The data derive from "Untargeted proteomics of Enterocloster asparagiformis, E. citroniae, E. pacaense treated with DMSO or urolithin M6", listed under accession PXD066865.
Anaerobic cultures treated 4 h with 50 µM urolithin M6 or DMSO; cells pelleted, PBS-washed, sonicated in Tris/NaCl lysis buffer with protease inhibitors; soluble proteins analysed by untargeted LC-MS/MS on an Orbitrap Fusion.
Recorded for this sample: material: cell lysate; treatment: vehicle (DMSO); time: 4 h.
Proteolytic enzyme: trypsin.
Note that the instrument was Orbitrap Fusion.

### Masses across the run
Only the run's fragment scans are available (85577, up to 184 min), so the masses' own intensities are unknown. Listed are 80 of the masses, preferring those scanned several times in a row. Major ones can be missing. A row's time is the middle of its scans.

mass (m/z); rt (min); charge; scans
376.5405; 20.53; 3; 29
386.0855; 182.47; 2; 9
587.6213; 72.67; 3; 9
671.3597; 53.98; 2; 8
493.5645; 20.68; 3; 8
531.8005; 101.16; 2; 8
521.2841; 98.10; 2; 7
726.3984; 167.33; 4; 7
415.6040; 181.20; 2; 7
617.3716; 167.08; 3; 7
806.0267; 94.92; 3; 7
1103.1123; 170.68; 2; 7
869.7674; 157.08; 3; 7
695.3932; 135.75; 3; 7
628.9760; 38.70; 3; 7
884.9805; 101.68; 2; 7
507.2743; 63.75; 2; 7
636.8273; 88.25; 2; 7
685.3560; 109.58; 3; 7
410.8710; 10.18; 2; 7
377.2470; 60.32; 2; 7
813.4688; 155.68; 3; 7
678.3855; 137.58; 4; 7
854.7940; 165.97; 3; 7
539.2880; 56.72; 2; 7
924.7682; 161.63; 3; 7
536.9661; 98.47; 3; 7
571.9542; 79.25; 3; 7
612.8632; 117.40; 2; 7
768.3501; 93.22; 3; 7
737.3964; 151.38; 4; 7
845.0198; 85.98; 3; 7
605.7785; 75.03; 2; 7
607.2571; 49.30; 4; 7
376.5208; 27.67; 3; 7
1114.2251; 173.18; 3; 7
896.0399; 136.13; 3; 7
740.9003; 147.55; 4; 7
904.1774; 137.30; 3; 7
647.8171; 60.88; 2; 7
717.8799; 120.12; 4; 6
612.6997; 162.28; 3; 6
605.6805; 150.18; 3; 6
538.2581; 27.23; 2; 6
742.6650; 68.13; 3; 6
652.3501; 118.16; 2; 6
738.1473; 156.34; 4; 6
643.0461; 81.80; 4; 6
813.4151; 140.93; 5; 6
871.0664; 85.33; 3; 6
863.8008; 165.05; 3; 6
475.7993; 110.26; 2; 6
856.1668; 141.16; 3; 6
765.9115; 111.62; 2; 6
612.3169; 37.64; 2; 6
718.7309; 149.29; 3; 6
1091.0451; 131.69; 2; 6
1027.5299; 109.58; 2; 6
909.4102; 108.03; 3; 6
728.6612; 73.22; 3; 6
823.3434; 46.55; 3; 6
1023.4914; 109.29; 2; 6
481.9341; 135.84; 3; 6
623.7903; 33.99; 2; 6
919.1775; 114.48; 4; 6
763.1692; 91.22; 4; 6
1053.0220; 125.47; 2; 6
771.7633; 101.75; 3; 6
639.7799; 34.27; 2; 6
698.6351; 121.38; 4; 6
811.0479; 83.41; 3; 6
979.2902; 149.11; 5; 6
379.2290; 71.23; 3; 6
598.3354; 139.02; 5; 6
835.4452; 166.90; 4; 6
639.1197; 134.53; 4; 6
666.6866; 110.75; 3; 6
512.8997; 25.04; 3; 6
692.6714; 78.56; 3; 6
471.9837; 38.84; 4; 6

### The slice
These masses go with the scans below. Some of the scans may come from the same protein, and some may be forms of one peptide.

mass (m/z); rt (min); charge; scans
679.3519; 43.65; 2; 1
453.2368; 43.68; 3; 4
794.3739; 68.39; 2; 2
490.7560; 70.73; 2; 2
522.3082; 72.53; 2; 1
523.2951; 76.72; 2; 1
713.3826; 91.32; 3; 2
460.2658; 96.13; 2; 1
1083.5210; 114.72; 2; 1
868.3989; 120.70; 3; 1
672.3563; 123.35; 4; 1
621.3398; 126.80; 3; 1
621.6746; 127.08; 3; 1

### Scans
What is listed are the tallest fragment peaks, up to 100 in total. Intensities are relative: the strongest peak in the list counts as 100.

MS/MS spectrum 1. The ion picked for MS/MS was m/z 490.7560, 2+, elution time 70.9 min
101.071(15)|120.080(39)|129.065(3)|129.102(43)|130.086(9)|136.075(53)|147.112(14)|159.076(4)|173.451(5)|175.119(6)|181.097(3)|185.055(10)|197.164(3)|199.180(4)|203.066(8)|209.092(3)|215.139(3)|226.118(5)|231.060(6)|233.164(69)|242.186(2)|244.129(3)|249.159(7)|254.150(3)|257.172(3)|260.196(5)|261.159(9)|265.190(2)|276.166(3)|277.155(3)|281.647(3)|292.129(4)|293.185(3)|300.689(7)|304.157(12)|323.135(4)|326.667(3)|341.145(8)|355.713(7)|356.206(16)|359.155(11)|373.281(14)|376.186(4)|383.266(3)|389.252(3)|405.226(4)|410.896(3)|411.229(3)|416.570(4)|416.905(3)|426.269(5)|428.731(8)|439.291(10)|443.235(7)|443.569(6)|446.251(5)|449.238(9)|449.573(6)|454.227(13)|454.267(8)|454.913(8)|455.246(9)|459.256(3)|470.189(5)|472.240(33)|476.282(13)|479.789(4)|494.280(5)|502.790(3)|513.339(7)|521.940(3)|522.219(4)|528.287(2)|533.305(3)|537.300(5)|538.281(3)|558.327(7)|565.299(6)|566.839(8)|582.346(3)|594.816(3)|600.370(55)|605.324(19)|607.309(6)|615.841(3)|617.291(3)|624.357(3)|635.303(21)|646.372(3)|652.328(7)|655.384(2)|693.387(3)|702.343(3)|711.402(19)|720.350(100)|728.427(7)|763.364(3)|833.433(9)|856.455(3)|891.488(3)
Candidate: FIDESLTR
Conf.: secure, 99%
Protein: CTP synthase (pyrG, A0A3E2VQX6, Enterocloster citroniae)
Annotation: {"imm F": 120.080, "y1": 175.119, "a2": 233.164, "b2": 261.159, "y2": 276.166, "b3": 376.186, "y3": 389.252, "y4-NH3": 459.256, "y4": 476.282, "y5": 605.324, "y6-H2O": 702.343, "y6": 720.350, "y7": 833.433}

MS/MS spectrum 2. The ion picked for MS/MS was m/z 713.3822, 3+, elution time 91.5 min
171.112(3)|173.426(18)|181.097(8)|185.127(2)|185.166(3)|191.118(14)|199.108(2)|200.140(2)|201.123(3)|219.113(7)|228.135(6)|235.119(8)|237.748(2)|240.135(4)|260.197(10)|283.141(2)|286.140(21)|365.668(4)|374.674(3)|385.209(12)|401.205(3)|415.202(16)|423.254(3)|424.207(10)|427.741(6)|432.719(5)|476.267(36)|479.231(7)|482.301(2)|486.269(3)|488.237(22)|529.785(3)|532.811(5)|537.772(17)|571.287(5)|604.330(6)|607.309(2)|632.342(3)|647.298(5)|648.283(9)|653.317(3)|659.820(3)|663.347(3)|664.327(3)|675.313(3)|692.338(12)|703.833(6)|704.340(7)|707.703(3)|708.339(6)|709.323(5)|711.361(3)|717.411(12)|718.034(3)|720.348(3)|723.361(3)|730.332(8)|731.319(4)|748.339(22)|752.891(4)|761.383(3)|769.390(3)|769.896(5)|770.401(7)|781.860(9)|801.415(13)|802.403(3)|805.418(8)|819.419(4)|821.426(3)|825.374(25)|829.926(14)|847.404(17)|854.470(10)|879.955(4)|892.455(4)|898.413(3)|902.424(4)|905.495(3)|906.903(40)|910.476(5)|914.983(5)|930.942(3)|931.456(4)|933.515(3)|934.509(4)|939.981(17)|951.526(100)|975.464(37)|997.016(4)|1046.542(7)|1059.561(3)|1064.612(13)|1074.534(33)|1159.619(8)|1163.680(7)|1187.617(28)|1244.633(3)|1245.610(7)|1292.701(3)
Candidate: RGDFGGGTVQVIPHITNEIK
Conf.: secure, 99%
Protein: CTP synthase (pyrG, A0A3E2VQX6, Enterocloster citroniae)
Annotation: {"int. VQ-CO": 200.140, "int. TV": 201.123, "int. VQ": 228.135, "int. PH": 235.119, "y2": 260.197, "b8-H2O^2": 365.668, "b8^2": 374.674, "b9-H2O^2": 415.202, "b9^2": 424.207, "y7^2": 427.741, "y8^2": 476.267, "b10-H2O^2": 479.231, "b10^2": 488.237, "y9^2": 532.811, "b11^2": 537.772, "y5": 604.330, "int. PHITNE": 692.338, "precursor-NH3^3": 707.703, "y6": 717.411, "a8": 720.348, "b8-H2O": 730.332, "b8": 748.339, "b9": 847.404, "y7": 854.470, "y17^2": 905.495, "b18-NH3^2": 931.456, "y8-H2O": 933.515, "y8-NH3": 934.509, "b18^2": 939.981, "y8": 951.526, "b10": 975.464, "a11": 1046.542, "y9": 1064.612, "b11": 1074.534, "a12": 1159.619, "y10": 1163.680, "b12": 1187.617}

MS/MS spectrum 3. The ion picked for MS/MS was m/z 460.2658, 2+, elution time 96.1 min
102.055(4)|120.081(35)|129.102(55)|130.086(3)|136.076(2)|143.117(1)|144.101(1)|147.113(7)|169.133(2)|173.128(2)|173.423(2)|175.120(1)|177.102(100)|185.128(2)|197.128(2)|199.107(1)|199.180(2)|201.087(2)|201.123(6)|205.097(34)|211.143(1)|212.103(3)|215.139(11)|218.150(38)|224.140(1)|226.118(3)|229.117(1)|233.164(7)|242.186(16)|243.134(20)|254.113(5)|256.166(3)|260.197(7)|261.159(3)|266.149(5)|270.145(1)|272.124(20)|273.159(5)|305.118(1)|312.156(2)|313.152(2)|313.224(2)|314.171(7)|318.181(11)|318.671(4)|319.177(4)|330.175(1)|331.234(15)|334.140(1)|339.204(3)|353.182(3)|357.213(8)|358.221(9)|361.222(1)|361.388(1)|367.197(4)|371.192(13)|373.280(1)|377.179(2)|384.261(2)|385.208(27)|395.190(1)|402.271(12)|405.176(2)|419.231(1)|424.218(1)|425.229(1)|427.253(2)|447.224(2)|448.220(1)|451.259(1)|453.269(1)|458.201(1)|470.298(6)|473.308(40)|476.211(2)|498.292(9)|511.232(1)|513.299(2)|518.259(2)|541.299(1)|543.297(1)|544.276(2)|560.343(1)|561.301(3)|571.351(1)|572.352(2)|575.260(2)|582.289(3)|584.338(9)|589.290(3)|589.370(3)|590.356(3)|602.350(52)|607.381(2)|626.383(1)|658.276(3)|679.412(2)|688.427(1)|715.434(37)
Candidate: GFIEAALKA
Conf.: secure, 99%
Protein: a variant or close relative of CTP synthase (pyrG, A0A3E2VQX6, Enterocloster citroniae)
Annotation: {"imm E": 102.055, "imm F": 120.081, "a2": 177.102, "int. AL": 185.128, "int. EA": 201.087, "y2-NH3": 201.123, "b2": 205.097, "int. IE-CO": 215.139, "y2": 218.150, "int. FI-CO": 233.164, "int. LK": 242.186, "int. IE": 243.134, "int. EAA-H2O": 254.113, "int. AAL": 256.166, "int. FI": 261.159, "int. EAA": 272.124, "y3-H2O": 313.224, "int. IEA": 314.171, "b3": 318.181, "y3": 331.234, "y7^2": 358.221, "y4-H2O": 384.261, "int. IEAA": 385.208, "y4": 402.271, "a4": 419.231, "b4": 447.224, "precursor-H2O^2": 451.259, "y5": 473.308, "b5": 518.259, "y6-H2O": 584.338, "y6": 602.350, "y7": 715.434}

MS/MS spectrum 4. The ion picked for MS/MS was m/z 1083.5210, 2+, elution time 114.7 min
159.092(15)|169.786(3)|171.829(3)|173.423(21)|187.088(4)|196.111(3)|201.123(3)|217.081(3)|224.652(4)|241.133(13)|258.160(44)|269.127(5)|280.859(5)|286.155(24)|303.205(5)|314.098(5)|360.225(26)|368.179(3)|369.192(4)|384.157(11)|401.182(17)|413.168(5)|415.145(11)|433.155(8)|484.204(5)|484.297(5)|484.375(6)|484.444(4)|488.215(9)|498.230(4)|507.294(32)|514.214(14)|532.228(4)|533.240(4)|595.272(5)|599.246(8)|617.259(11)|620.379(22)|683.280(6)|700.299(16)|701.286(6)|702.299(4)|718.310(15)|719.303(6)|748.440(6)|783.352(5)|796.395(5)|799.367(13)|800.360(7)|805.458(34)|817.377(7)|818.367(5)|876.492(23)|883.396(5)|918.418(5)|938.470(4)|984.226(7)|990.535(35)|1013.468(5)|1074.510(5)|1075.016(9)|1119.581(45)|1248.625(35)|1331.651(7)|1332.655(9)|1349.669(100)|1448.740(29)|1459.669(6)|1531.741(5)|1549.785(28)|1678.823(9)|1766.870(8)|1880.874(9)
Candidate: WVDSETVTEENAGQLFGGVK
Conf.: secure, 99%
Protein: CTP synthase (pyrG, A0A3E2VQX6, Enterocloster citroniae)
Annotation: {"imm W": 159.092, "int. TV": 201.123, "int. SE": 217.081, "a2": 258.160, "b2": 286.155, "y3": 303.205, "y4": 360.225, "b3": 401.182, "int. DSET": 433.155, "b4": 488.215, "y5": 507.294, "b5-H2O": 599.246, "b5": 617.259, "y6": 620.379, "b6-H2O": 700.299, "b6": 718.310, "y7": 748.440, "b7-H2O": 799.367, "y8": 805.458, "b7": 817.377, "y9": 876.492, "b8": 918.418, "y10": 990.535, "precursor-H2O^2": 1074.510, "precursor-NH3^2": 1075.016, "y11": 1119.581, "y12": 1248.625, "y13-H2O": 1331.651, "y13-NH3": 1332.655, "y13": 1349.669, "y14": 1448.740, "y15": 1549.785, "y16": 1678.823, "y18": 1880.874}

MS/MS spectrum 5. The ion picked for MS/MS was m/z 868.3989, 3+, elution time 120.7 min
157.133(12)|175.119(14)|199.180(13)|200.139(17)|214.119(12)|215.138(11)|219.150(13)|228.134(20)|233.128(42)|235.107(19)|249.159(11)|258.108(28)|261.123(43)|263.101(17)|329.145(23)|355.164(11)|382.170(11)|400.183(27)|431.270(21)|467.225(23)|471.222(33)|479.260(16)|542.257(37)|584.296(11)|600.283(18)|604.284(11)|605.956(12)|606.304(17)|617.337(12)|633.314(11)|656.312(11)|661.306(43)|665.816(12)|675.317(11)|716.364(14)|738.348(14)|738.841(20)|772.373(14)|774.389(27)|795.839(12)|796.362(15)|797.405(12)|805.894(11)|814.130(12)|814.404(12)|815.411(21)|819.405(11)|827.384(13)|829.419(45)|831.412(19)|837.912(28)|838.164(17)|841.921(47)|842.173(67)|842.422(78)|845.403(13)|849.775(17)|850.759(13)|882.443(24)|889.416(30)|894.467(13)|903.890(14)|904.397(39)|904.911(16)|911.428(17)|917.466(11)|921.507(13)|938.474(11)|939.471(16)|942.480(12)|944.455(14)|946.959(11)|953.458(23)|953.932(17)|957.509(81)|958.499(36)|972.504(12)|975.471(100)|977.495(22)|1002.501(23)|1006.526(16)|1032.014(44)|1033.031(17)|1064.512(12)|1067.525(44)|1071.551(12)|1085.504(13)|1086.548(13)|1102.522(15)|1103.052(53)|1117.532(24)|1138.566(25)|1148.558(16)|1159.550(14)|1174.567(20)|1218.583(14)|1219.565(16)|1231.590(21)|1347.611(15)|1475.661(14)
Candidate: QHGEVFVTDDGAETDLDLGHYER
Conf.: probable, 90%
Protein: CTP synthase (pyrG, A0A3E2VQX6, Enterocloster citroniae)
Annotation: {"y1": 175.119, "y3": 467.225, "y4": 604.284, "y5": 661.306, "y13^2": 738.348, "y6": 774.389, "b7": 797.405, "y7": 889.416, "y16^2": 903.890, "y8": 1002.501, "y9": 1117.532, "y10": 1218.583, "y11": 1347.611, "y13": 1475.661}

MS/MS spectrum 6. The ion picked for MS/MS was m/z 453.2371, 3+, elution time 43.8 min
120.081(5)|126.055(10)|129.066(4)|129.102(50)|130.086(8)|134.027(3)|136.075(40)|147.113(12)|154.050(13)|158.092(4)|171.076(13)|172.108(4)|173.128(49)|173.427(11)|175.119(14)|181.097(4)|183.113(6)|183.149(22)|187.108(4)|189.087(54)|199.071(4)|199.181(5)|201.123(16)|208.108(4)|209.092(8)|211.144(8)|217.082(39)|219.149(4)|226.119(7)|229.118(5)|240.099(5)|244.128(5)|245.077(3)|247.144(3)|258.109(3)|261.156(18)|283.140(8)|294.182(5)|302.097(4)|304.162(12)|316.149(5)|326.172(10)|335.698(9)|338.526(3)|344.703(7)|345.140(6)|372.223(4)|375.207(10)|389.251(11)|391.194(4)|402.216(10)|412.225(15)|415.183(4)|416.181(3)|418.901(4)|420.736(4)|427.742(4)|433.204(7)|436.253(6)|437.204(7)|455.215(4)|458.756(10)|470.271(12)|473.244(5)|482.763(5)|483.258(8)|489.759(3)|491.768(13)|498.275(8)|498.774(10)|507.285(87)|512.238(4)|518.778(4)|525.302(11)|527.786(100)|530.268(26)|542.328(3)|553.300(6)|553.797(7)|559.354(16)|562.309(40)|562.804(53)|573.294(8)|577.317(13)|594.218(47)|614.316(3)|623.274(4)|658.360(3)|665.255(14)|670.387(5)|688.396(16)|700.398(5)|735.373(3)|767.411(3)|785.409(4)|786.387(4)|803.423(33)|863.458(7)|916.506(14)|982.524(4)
Candidate: SEQPLDEGIKNK
Conf.: secure, 99%
Protein: CTP synthase (pyrG, A0A3E2VQX6, Enterocloster citroniae)
Annotation: {"y1-H2O": 129.102, "y1-NH3": 130.086, "y1": 147.113, "a2": 189.087, "b2-H2O": 199.071, "b2": 217.082, "y2-NH3": 244.128, "y2": 261.156, "int. DEG": 302.097, "int. PLD": 326.172, "y6-H2O^2": 335.698, "y9^3": 338.526, "y6^2": 344.703, "b3": 345.140, "y3-NH3": 372.223, "y3": 389.251, "y7^2": 402.216, "int. LDEG": 415.183, "int. PLDE": 455.215, "y8^2": 458.756, "y9-H2O^2": 498.275, "y9-NH3^2": 498.774, "y9^2": 507.285, "int. PLDEG": 512.238, "y5-NH3": 542.328, "y5": 559.354, "y10-H2O^2": 562.309, "y10-NH3^2": 562.804, "y6-H2O": 670.387, "y6": 688.396, "y7-H2O": 785.409, "y7": 803.423, "y8": 916.506}

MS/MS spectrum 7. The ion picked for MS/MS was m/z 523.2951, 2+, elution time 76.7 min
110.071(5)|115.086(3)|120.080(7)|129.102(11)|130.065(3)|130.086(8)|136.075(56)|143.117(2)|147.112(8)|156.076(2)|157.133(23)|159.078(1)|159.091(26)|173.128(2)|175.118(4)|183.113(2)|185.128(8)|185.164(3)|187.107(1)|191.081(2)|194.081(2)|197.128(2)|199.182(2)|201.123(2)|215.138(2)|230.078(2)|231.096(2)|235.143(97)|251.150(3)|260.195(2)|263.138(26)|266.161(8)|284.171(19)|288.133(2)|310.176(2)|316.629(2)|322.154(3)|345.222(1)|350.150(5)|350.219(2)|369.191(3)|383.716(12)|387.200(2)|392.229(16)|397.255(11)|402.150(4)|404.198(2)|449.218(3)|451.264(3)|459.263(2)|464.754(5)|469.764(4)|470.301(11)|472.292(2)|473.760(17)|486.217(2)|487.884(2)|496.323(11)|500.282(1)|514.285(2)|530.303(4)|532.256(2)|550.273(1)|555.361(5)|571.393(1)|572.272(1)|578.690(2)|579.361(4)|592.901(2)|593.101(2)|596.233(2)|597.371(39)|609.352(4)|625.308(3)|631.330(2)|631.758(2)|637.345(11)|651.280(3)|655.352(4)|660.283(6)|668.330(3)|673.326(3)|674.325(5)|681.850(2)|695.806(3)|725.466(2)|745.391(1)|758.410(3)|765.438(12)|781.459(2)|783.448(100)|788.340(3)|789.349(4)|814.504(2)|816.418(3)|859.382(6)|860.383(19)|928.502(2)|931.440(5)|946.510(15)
Candidate: VYWTVLHK
Conf.: secure, 99%
Protein: CTP synthase (pyrG, A0A3E2VQX6, Enterocloster citroniae)
Annotation: {"imm H": 110.071, "y1-H2O": 129.102, "y1-NH3": 130.086, "imm Y": 136.075, "y1": 147.112, "imm W": 159.091, "int. TV-CO": 173.128, "int. TV-H2O": 183.113, "int. TV": 201.123, "a2": 235.143, "int. LH": 251.150, "b2": 263.138, "y2-H2O": 266.161, "y2": 284.171, "int. WT": 288.133, "int. YW-CO": 322.154, "int. YW": 350.150, "int. VLH": 350.219, "int. WTV-H2O": 369.191, "y6-NH3^2": 383.716, "int. WTV": 387.200, "y6^2": 392.229, "y3": 397.255, "b3": 449.218, "int. TVLH": 451.264, "y7-H2O^2": 464.754, "y7^2": 473.760, "y4": 496.323, "int. WTVL": 500.282, "precursor-H2O^2": 514.285, "b4-H2O": 532.256, "y5-H2O": 579.361, "y5": 597.371, "y6-H2O": 765.438, "y6": 783.448, "y7-H2O": 928.502, "y7": 946.510}

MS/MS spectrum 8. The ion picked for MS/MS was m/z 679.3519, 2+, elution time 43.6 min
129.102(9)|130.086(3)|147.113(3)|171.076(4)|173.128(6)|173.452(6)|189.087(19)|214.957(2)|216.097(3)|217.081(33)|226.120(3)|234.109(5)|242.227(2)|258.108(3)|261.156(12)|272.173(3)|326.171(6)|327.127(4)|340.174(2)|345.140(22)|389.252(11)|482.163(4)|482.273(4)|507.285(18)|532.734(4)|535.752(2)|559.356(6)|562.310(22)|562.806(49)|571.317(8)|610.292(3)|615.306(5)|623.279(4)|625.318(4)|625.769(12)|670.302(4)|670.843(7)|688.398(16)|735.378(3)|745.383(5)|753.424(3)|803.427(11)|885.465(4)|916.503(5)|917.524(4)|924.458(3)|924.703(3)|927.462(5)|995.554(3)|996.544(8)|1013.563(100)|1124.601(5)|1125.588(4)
Same neutral mass as scan 6, in a different charge state and at about the same time. The peaks in common include that scan's y1, y2, y3, y5, y6, y7, y8 and y9^2.
Candidate: SEQPLDEGIKNK
Conf.: secure, 99%
Protein: CTP synthase (pyrG, A0A3E2VQX6, Enterocloster citroniae)
Annotation: {"y1-H2O": 129.102, "y1-NH3": 130.086, "y1": 147.113, "a2": 189.087, "b2": 217.081, "int. QP": 226.120, "int. EQ": 258.108, "y2": 261.156, "int. PLD": 326.171, "b3-H2O": 327.127, "b3": 345.140, "y3": 389.252, "y9^2": 507.285, "y5": 559.356, "y10-H2O^2": 562.310, "y10-NH3^2": 562.806, "y10^2": 571.317, "int. PLDEGI": 625.318, "b6": 670.302, "precursor-NH3^2": 670.843, "y6": 688.398, "y7": 803.427, "y8": 916.503, "y9-H2O": 995.554, "y9-NH3": 996.544, "y9": 1013.563, "y10-NH3": 1124.601}

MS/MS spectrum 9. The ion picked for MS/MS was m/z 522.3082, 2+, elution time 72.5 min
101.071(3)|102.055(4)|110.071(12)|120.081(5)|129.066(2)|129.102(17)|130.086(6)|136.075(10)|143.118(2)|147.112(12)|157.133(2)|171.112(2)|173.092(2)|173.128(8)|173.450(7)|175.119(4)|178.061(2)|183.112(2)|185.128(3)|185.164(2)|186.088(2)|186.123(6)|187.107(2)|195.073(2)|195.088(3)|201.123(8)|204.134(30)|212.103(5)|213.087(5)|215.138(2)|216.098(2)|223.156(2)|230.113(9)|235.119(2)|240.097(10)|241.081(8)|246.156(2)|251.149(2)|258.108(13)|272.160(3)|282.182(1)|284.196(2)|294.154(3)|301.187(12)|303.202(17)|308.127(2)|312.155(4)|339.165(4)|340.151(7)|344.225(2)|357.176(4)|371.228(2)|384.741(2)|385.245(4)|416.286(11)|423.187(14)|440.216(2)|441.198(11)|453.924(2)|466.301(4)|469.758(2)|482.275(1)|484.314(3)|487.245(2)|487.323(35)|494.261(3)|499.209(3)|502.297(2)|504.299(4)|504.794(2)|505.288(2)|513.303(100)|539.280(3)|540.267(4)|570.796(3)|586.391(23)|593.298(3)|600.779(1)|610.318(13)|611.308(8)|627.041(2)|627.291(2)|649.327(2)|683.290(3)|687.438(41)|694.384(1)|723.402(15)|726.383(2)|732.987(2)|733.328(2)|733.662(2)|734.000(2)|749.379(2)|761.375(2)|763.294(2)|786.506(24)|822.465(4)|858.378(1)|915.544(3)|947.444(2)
Candidate: QEVTVALVGK
Conf.: secure, 99%
Protein: CTP synthase (pyrG, A0A3E2VQX6, Enterocloster citroniae)
Annotation: {"a1": 101.071, "imm E": 102.055, "y1-H2O": 129.102, "y1-NH3": 130.086, "int. VA-CO": 143.118, "y1": 147.112, "int. AL-CO": 157.133, "int. VA": 171.112, "int. VT-CO": 173.128, "int. VT-H2O": 183.112, "int. AL": 185.128, "y2-H2O": 186.123, "y2-NH3": 187.107, "int. VT": 201.123, "y2": 204.134, "a2": 230.113, "b2-H2O": 240.097, "b2-NH3": 241.081, "b2": 258.108, "int. TVA": 272.160, "int. VAL": 284.196, "y3": 303.202, "b3-H2O": 339.165, "b3-NH3": 340.151, "y7^2": 344.225, "b3": 357.176, "int. VTVA": 371.228, "y8-NH3^2": 385.245, "y4": 416.286, "b4-H2O": 440.216, "b4-NH3": 441.198, "y5": 487.323, "precursor-H2O^2": 513.303, "b5-H2O": 539.280, "b5-NH3": 540.267, "y6": 586.391, "b6-H2O": 610.318, "b6-NH3": 611.308, "y7": 687.438, "b7-H2O": 723.402, "y8": 786.506, "b8-H2O": 822.465, "y9": 915.544}

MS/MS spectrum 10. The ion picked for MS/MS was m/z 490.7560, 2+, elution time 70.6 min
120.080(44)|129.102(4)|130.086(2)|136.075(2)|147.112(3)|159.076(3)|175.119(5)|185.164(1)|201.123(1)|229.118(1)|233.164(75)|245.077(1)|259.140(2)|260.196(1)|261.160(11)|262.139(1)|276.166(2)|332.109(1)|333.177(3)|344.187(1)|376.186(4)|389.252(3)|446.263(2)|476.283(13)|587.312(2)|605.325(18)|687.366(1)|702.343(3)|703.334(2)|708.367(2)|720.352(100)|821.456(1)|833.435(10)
Same precursor as scan 1 and at about the same time. The peaks in common include scan 1's b3, y1, y2, y3, y4, y5, y6 and y7.
Candidate: FIDESLTR
Conf.: secure, 99%
Protein: CTP synthase (pyrG, A0A3E2VQX6, Enterocloster citroniae)
Annotation: {"imm F": 120.080, "y1": 175.119, "int. SL": 201.123, "int. ID": 229.118, "a2": 233.164, "int. DE": 245.077, "y2-NH3": 259.140, "b2": 261.160, "y2": 276.166, "int. DES": 332.109, "b3": 376.186, "y3": 389.252, "y4": 476.283, "y5-H2O": 587.312, "y5": 605.325, "y6-H2O": 702.343, "y6": 720.352, "y7": 833.435}

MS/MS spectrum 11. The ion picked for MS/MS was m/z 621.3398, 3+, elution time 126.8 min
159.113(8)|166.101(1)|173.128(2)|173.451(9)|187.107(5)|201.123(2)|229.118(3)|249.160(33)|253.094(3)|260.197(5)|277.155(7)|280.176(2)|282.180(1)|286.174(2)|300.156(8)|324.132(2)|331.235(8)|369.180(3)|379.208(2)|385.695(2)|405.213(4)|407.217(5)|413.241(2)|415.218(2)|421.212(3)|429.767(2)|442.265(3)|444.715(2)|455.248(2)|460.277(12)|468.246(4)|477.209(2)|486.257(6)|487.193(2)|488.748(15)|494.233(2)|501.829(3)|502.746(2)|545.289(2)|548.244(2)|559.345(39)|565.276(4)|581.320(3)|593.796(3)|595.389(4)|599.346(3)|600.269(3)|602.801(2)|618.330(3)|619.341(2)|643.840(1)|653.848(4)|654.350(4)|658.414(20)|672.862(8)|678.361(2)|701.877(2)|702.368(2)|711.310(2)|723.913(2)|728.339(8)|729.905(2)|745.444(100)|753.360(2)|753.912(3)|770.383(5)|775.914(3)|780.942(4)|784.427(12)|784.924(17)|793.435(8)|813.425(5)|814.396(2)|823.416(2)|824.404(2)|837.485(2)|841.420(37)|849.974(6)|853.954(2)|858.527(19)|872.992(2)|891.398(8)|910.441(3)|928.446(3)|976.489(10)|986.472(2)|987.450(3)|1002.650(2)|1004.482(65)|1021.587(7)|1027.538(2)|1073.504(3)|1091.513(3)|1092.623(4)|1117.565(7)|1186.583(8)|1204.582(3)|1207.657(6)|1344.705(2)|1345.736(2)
Candidate: YIQLHDAYISVVEALK
Conf.: secure, 99%
Protein: CTP synthase (pyrG, A0A3E2VQX6, Enterocloster citroniae)
Annotation: {"int. SV-CO": 159.113, "int. IS-CO": 173.128, "int. SV": 187.107, "int. IS": 201.123, "int. VE": 229.118, "a2": 249.160, "int. HD": 253.094, "y2": 260.197, "b2": 277.155, "y5^2": 280.176, "int. SVV": 286.174, "int. VEA": 300.156, "int. HDA": 324.132, "y3": 331.235, "int. QLH": 379.208, "b6^2": 385.695, "b3": 405.213, "int. VEAL": 413.241, "int. SVVE": 415.218, "b7^2": 421.212, "y8^2": 429.767, "y4-H2O": 442.265, "y4": 460.277, "int. HDAY": 487.193, "b8-NH3^2": 494.233, "b8^2": 502.746, "y5": 559.345, "b10-H2O^2": 593.796, "b10^2": 602.801, "y6": 658.414, "y12^2": 672.862, "b12^2": 701.877, "y7": 745.444, "b6-NH3": 753.360, "b6": 770.383, "y14-H2O^2": 784.427, "y14-NH3^2": 784.924, "y14^2": 793.435, "a7": 813.425, "b7-H2O": 823.416, "b7": 841.420, "y15^2": 849.974, "y8": 858.527, "a8": 976.489, "b8-H2O": 986.472, "b8-NH3": 987.450, "b8": 1004.482, "y9": 1021.587, "y10": 1092.623, "b9": 1117.565, "b10-H2O": 1186.583, "y11": 1207.657, "y12": 1344.705}

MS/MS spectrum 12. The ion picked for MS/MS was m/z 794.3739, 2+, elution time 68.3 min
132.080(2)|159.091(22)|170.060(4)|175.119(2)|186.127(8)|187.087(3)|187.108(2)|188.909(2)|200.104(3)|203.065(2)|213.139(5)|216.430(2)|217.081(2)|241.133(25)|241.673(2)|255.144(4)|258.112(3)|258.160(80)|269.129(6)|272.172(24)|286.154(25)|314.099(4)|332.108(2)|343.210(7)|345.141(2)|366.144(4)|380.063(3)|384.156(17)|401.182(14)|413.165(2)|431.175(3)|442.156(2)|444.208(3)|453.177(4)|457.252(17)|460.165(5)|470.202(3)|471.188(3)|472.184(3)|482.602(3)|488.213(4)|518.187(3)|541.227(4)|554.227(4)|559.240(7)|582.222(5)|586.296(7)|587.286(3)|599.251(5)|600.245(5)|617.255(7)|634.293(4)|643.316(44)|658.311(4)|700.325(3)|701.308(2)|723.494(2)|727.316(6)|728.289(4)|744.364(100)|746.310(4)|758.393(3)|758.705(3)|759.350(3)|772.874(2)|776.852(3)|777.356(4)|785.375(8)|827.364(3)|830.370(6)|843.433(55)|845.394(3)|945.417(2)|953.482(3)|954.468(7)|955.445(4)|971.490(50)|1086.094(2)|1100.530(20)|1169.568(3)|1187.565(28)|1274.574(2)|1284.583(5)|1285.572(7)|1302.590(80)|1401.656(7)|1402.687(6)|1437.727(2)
Candidate: WVDSEQVTGENAPR
Conf.: secure, 99%
Protein: a variant or close relative of CTP synthase (pyrG, A0A3E2VQX6, Enterocloster citroniae)
Annotation: {"imm W": 159.091, "y1": 175.119, "int. DS": 203.065, "int. SE": 217.081, "y2-NH3": 255.144, "a2": 258.160, "y2": 272.172, "b2": 286.154, "int. DSE-H2O": 314.099, "int. DSE": 332.108, "y3": 343.210, "int. SEQ": 345.141, "b3": 401.182, "int. VDSE": 431.175, "int. SEQV": 444.208, "y4": 457.252, "int. DSEQ": 460.165, "b4-H2O": 470.202, "b4": 488.213, "y5": 586.296, "b5-H2O": 599.251, "b5": 617.255, "y6": 643.316, "b6-NH3": 728.289, "y7": 744.364, "precursor-H2O^2": 785.375, "b7-NH3": 827.364, "y8": 843.433, "y9-H2O": 953.482, "y9-NH3": 954.468, "y9": 971.490, "y10": 1100.530, "y11": 1187.565, "y12-H2O": 1284.583, "y12-NH3": 1285.572, "y12": 1302.590, "y13": 1401.656}

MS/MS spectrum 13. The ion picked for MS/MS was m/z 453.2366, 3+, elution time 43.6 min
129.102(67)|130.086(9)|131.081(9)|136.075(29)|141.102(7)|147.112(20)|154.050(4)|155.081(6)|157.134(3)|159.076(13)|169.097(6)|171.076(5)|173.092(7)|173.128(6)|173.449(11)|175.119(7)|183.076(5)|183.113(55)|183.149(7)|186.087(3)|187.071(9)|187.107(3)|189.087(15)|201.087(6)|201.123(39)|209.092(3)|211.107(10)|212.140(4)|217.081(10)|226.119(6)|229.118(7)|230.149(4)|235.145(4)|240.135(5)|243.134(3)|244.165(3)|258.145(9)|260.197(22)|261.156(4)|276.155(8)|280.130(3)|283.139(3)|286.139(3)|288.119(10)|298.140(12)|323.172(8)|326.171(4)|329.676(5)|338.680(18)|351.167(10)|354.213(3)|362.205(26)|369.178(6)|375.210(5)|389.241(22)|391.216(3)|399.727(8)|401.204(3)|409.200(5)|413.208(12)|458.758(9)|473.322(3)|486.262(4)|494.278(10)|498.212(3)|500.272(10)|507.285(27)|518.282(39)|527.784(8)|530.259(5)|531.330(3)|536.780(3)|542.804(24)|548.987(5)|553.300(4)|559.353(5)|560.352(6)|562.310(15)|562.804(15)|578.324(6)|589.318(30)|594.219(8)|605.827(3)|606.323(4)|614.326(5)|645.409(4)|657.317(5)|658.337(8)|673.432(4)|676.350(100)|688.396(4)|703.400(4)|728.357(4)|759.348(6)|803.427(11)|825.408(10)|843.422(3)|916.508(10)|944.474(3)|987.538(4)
The same neutral mass as scan 8, in a different charge state and at about the same time. The peaks in common include that scan's b2, y1, y2, y5, y6, y7, y8 and y9^2.
Candidate: SEQPLDEGIKNK
Conf.: secure, 99%
Protein: CTP synthase (pyrG, A0A3E2VQX6, Enterocloster citroniae)
Annotation: {"y1-H2O": 129.102, "y1-NH3": 130.086, "y2^2": 131.081, "y1": 147.112, "a2": 189.087, "b2": 217.081, "y2": 261.156, "y8^2": 458.758, "y9^2": 507.285, "y5": 559.353, "y10-H2O^2": 562.310, "y10-NH3^2": 562.804, "y6": 688.396, "y7": 803.427, "y8": 916.508}

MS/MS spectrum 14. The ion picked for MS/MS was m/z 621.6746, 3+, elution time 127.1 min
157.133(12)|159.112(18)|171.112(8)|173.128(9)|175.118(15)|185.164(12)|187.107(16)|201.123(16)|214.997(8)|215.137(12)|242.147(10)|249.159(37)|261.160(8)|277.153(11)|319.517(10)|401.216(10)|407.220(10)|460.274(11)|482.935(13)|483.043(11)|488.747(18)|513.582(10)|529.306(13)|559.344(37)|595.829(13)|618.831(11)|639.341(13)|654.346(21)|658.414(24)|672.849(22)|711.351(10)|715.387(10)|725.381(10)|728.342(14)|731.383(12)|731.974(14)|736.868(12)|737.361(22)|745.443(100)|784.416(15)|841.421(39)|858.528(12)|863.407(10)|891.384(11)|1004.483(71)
Candidate: YIQLHDAYISVVEALK at M+1
Conf.: secure, 99%
Protein: CTP synthase (pyrG, A0A3E2VQX6, Enterocloster citroniae)
Annotation: {"int. SV-CO": 159.112, "int. IS-CO": 173.128, "int. SV": 187.107, "int. IS": 201.123, "a2": 249.159, "b2": 277.153, "y4": 460.274, "y5": 559.344, "y6": 658.414, "y7": 745.443, "y14-H2O^2": 784.416, "b7": 841.421, "y8": 858.528, "b8": 1004.483}

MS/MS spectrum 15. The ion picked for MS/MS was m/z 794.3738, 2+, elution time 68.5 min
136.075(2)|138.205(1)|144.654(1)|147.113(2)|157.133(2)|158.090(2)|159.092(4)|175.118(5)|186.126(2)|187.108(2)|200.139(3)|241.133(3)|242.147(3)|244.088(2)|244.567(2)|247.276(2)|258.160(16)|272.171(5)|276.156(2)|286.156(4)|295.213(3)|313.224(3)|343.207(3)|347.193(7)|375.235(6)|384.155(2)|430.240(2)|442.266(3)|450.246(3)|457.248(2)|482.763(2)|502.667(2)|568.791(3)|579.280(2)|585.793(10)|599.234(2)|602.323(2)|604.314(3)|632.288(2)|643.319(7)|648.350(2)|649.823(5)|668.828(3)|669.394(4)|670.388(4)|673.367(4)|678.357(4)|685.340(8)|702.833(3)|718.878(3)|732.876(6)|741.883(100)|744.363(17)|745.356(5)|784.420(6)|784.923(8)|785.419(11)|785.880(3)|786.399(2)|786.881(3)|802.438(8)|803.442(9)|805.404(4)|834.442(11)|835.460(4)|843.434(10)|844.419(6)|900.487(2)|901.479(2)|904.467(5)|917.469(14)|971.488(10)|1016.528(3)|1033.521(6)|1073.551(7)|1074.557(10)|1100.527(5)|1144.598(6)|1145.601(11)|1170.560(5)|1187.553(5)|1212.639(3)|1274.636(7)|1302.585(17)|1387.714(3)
The same precursor as scan 12 and at about the same time. Recurring here: that scan's y4, y6, y7, y8, y9, y10, y11 and y12.
Candidate: WVDSEQVTGENAPR
Conf.: secure, 99%
Protein: a variant or close relative of CTP synthase (pyrG, A0A3E2VQX6, Enterocloster citroniae)
Annotation: {"y1-NH3": 158.090, "imm W": 159.092, "y1": 175.118, "a2": 258.160, "y2": 272.171, "b2": 286.156, "y3": 343.207, "y4": 457.248, "y6": 643.319, "y7": 744.363, "y8": 843.434, "y9": 971.488, "y10": 1100.527, "y11": 1187.553, "y12": 1302.585}

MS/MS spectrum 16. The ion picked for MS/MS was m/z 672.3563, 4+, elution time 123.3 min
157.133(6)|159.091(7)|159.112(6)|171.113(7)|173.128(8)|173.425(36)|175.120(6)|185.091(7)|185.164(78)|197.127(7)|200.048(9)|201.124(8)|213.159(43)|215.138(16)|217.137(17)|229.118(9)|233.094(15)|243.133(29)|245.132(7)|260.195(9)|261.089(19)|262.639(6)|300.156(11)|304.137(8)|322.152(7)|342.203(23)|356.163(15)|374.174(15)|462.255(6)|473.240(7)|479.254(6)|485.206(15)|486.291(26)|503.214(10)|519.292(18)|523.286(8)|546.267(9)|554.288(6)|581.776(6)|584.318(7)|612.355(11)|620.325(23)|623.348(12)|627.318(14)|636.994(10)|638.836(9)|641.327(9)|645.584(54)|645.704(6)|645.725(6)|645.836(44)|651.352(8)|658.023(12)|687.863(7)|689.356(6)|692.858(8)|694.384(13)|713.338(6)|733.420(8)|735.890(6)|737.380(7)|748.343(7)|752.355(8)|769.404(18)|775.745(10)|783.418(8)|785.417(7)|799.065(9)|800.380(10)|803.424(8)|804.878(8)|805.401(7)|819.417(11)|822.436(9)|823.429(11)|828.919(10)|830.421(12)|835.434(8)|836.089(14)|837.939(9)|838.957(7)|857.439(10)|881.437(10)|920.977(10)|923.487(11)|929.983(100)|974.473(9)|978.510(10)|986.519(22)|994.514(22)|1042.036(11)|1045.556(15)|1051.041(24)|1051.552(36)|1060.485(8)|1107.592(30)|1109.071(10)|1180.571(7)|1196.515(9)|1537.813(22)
Candidate: IVEMIEIPSHPWFIATQAHPELK
Conf.: secure, 99%
Protein: a variant or close relative of CTP synthase (pyrG, A0A3E2VQX6, Enterocloster citroniae)
Annotation: {"imm W": 159.091, "a2": 185.164, "b2": 213.159, "y2": 260.195, "int. PSH-H2O": 304.137, "int. PSH": 322.152, "b3": 342.203, "int. EMI-H2O": 356.163, "int. EMI": 374.174, "y8^2": 462.255, "b4": 473.240, "y4": 486.291, "int. EMIE": 503.214, "y16^3": 620.325, "y5": 623.348, "y17^3": 658.023, "y6": 694.384, "y13^2": 769.404, "y7": 822.436, "y14^2": 837.939, "y16-H2O^2": 920.977, "y8": 923.487, "y16^2": 929.983, "y17^2": 986.519, "y9": 994.514, "y18-H2O^2": 1042.036, "y18^2": 1051.041, "y18^2 isotope": 1051.552, "y19^2": 1107.592, "y13": 1537.813}

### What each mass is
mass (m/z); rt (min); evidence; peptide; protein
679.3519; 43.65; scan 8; SEQPLDEGIKNK; pyrG
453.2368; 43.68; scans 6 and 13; SEQPLDEGIKNK; pyrG
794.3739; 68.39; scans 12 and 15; WVDSEQVTGENAPR; a variant or close relative of pyrG
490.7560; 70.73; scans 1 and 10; FIDESLTR; pyrG
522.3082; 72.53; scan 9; QEVTVALVGK; pyrG
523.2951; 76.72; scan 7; VYWTVLHK; pyrG
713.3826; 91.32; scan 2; RGDFGGGTVQVIPHITNEIK; pyrG
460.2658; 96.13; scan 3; GFIEAALKA; a variant or close relative of pyrG
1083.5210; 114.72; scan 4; WVDSETVTEENAGQLFGGVK; pyrG
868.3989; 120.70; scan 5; QHGEVFVTDDGAETDLDLGHYER; pyrG
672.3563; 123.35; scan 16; IVEMIEIPSHPWFIATQAHPELK; a variant or close relative of pyrG
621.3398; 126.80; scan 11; YIQLHDAYISVVEALK; pyrG
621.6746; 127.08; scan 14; YIQLHDAYISVVEALK at M+1; pyrG

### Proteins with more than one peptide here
- Scans 1, 2, 3, 4, 5, 6, 7, 8, 9, 10, 11, 12, 13, 14, 15 and 16: 11 peptides of CTP synthase (pyrG, A0A3E2VQX6, Enterocloster citroniae) or of its close relatives.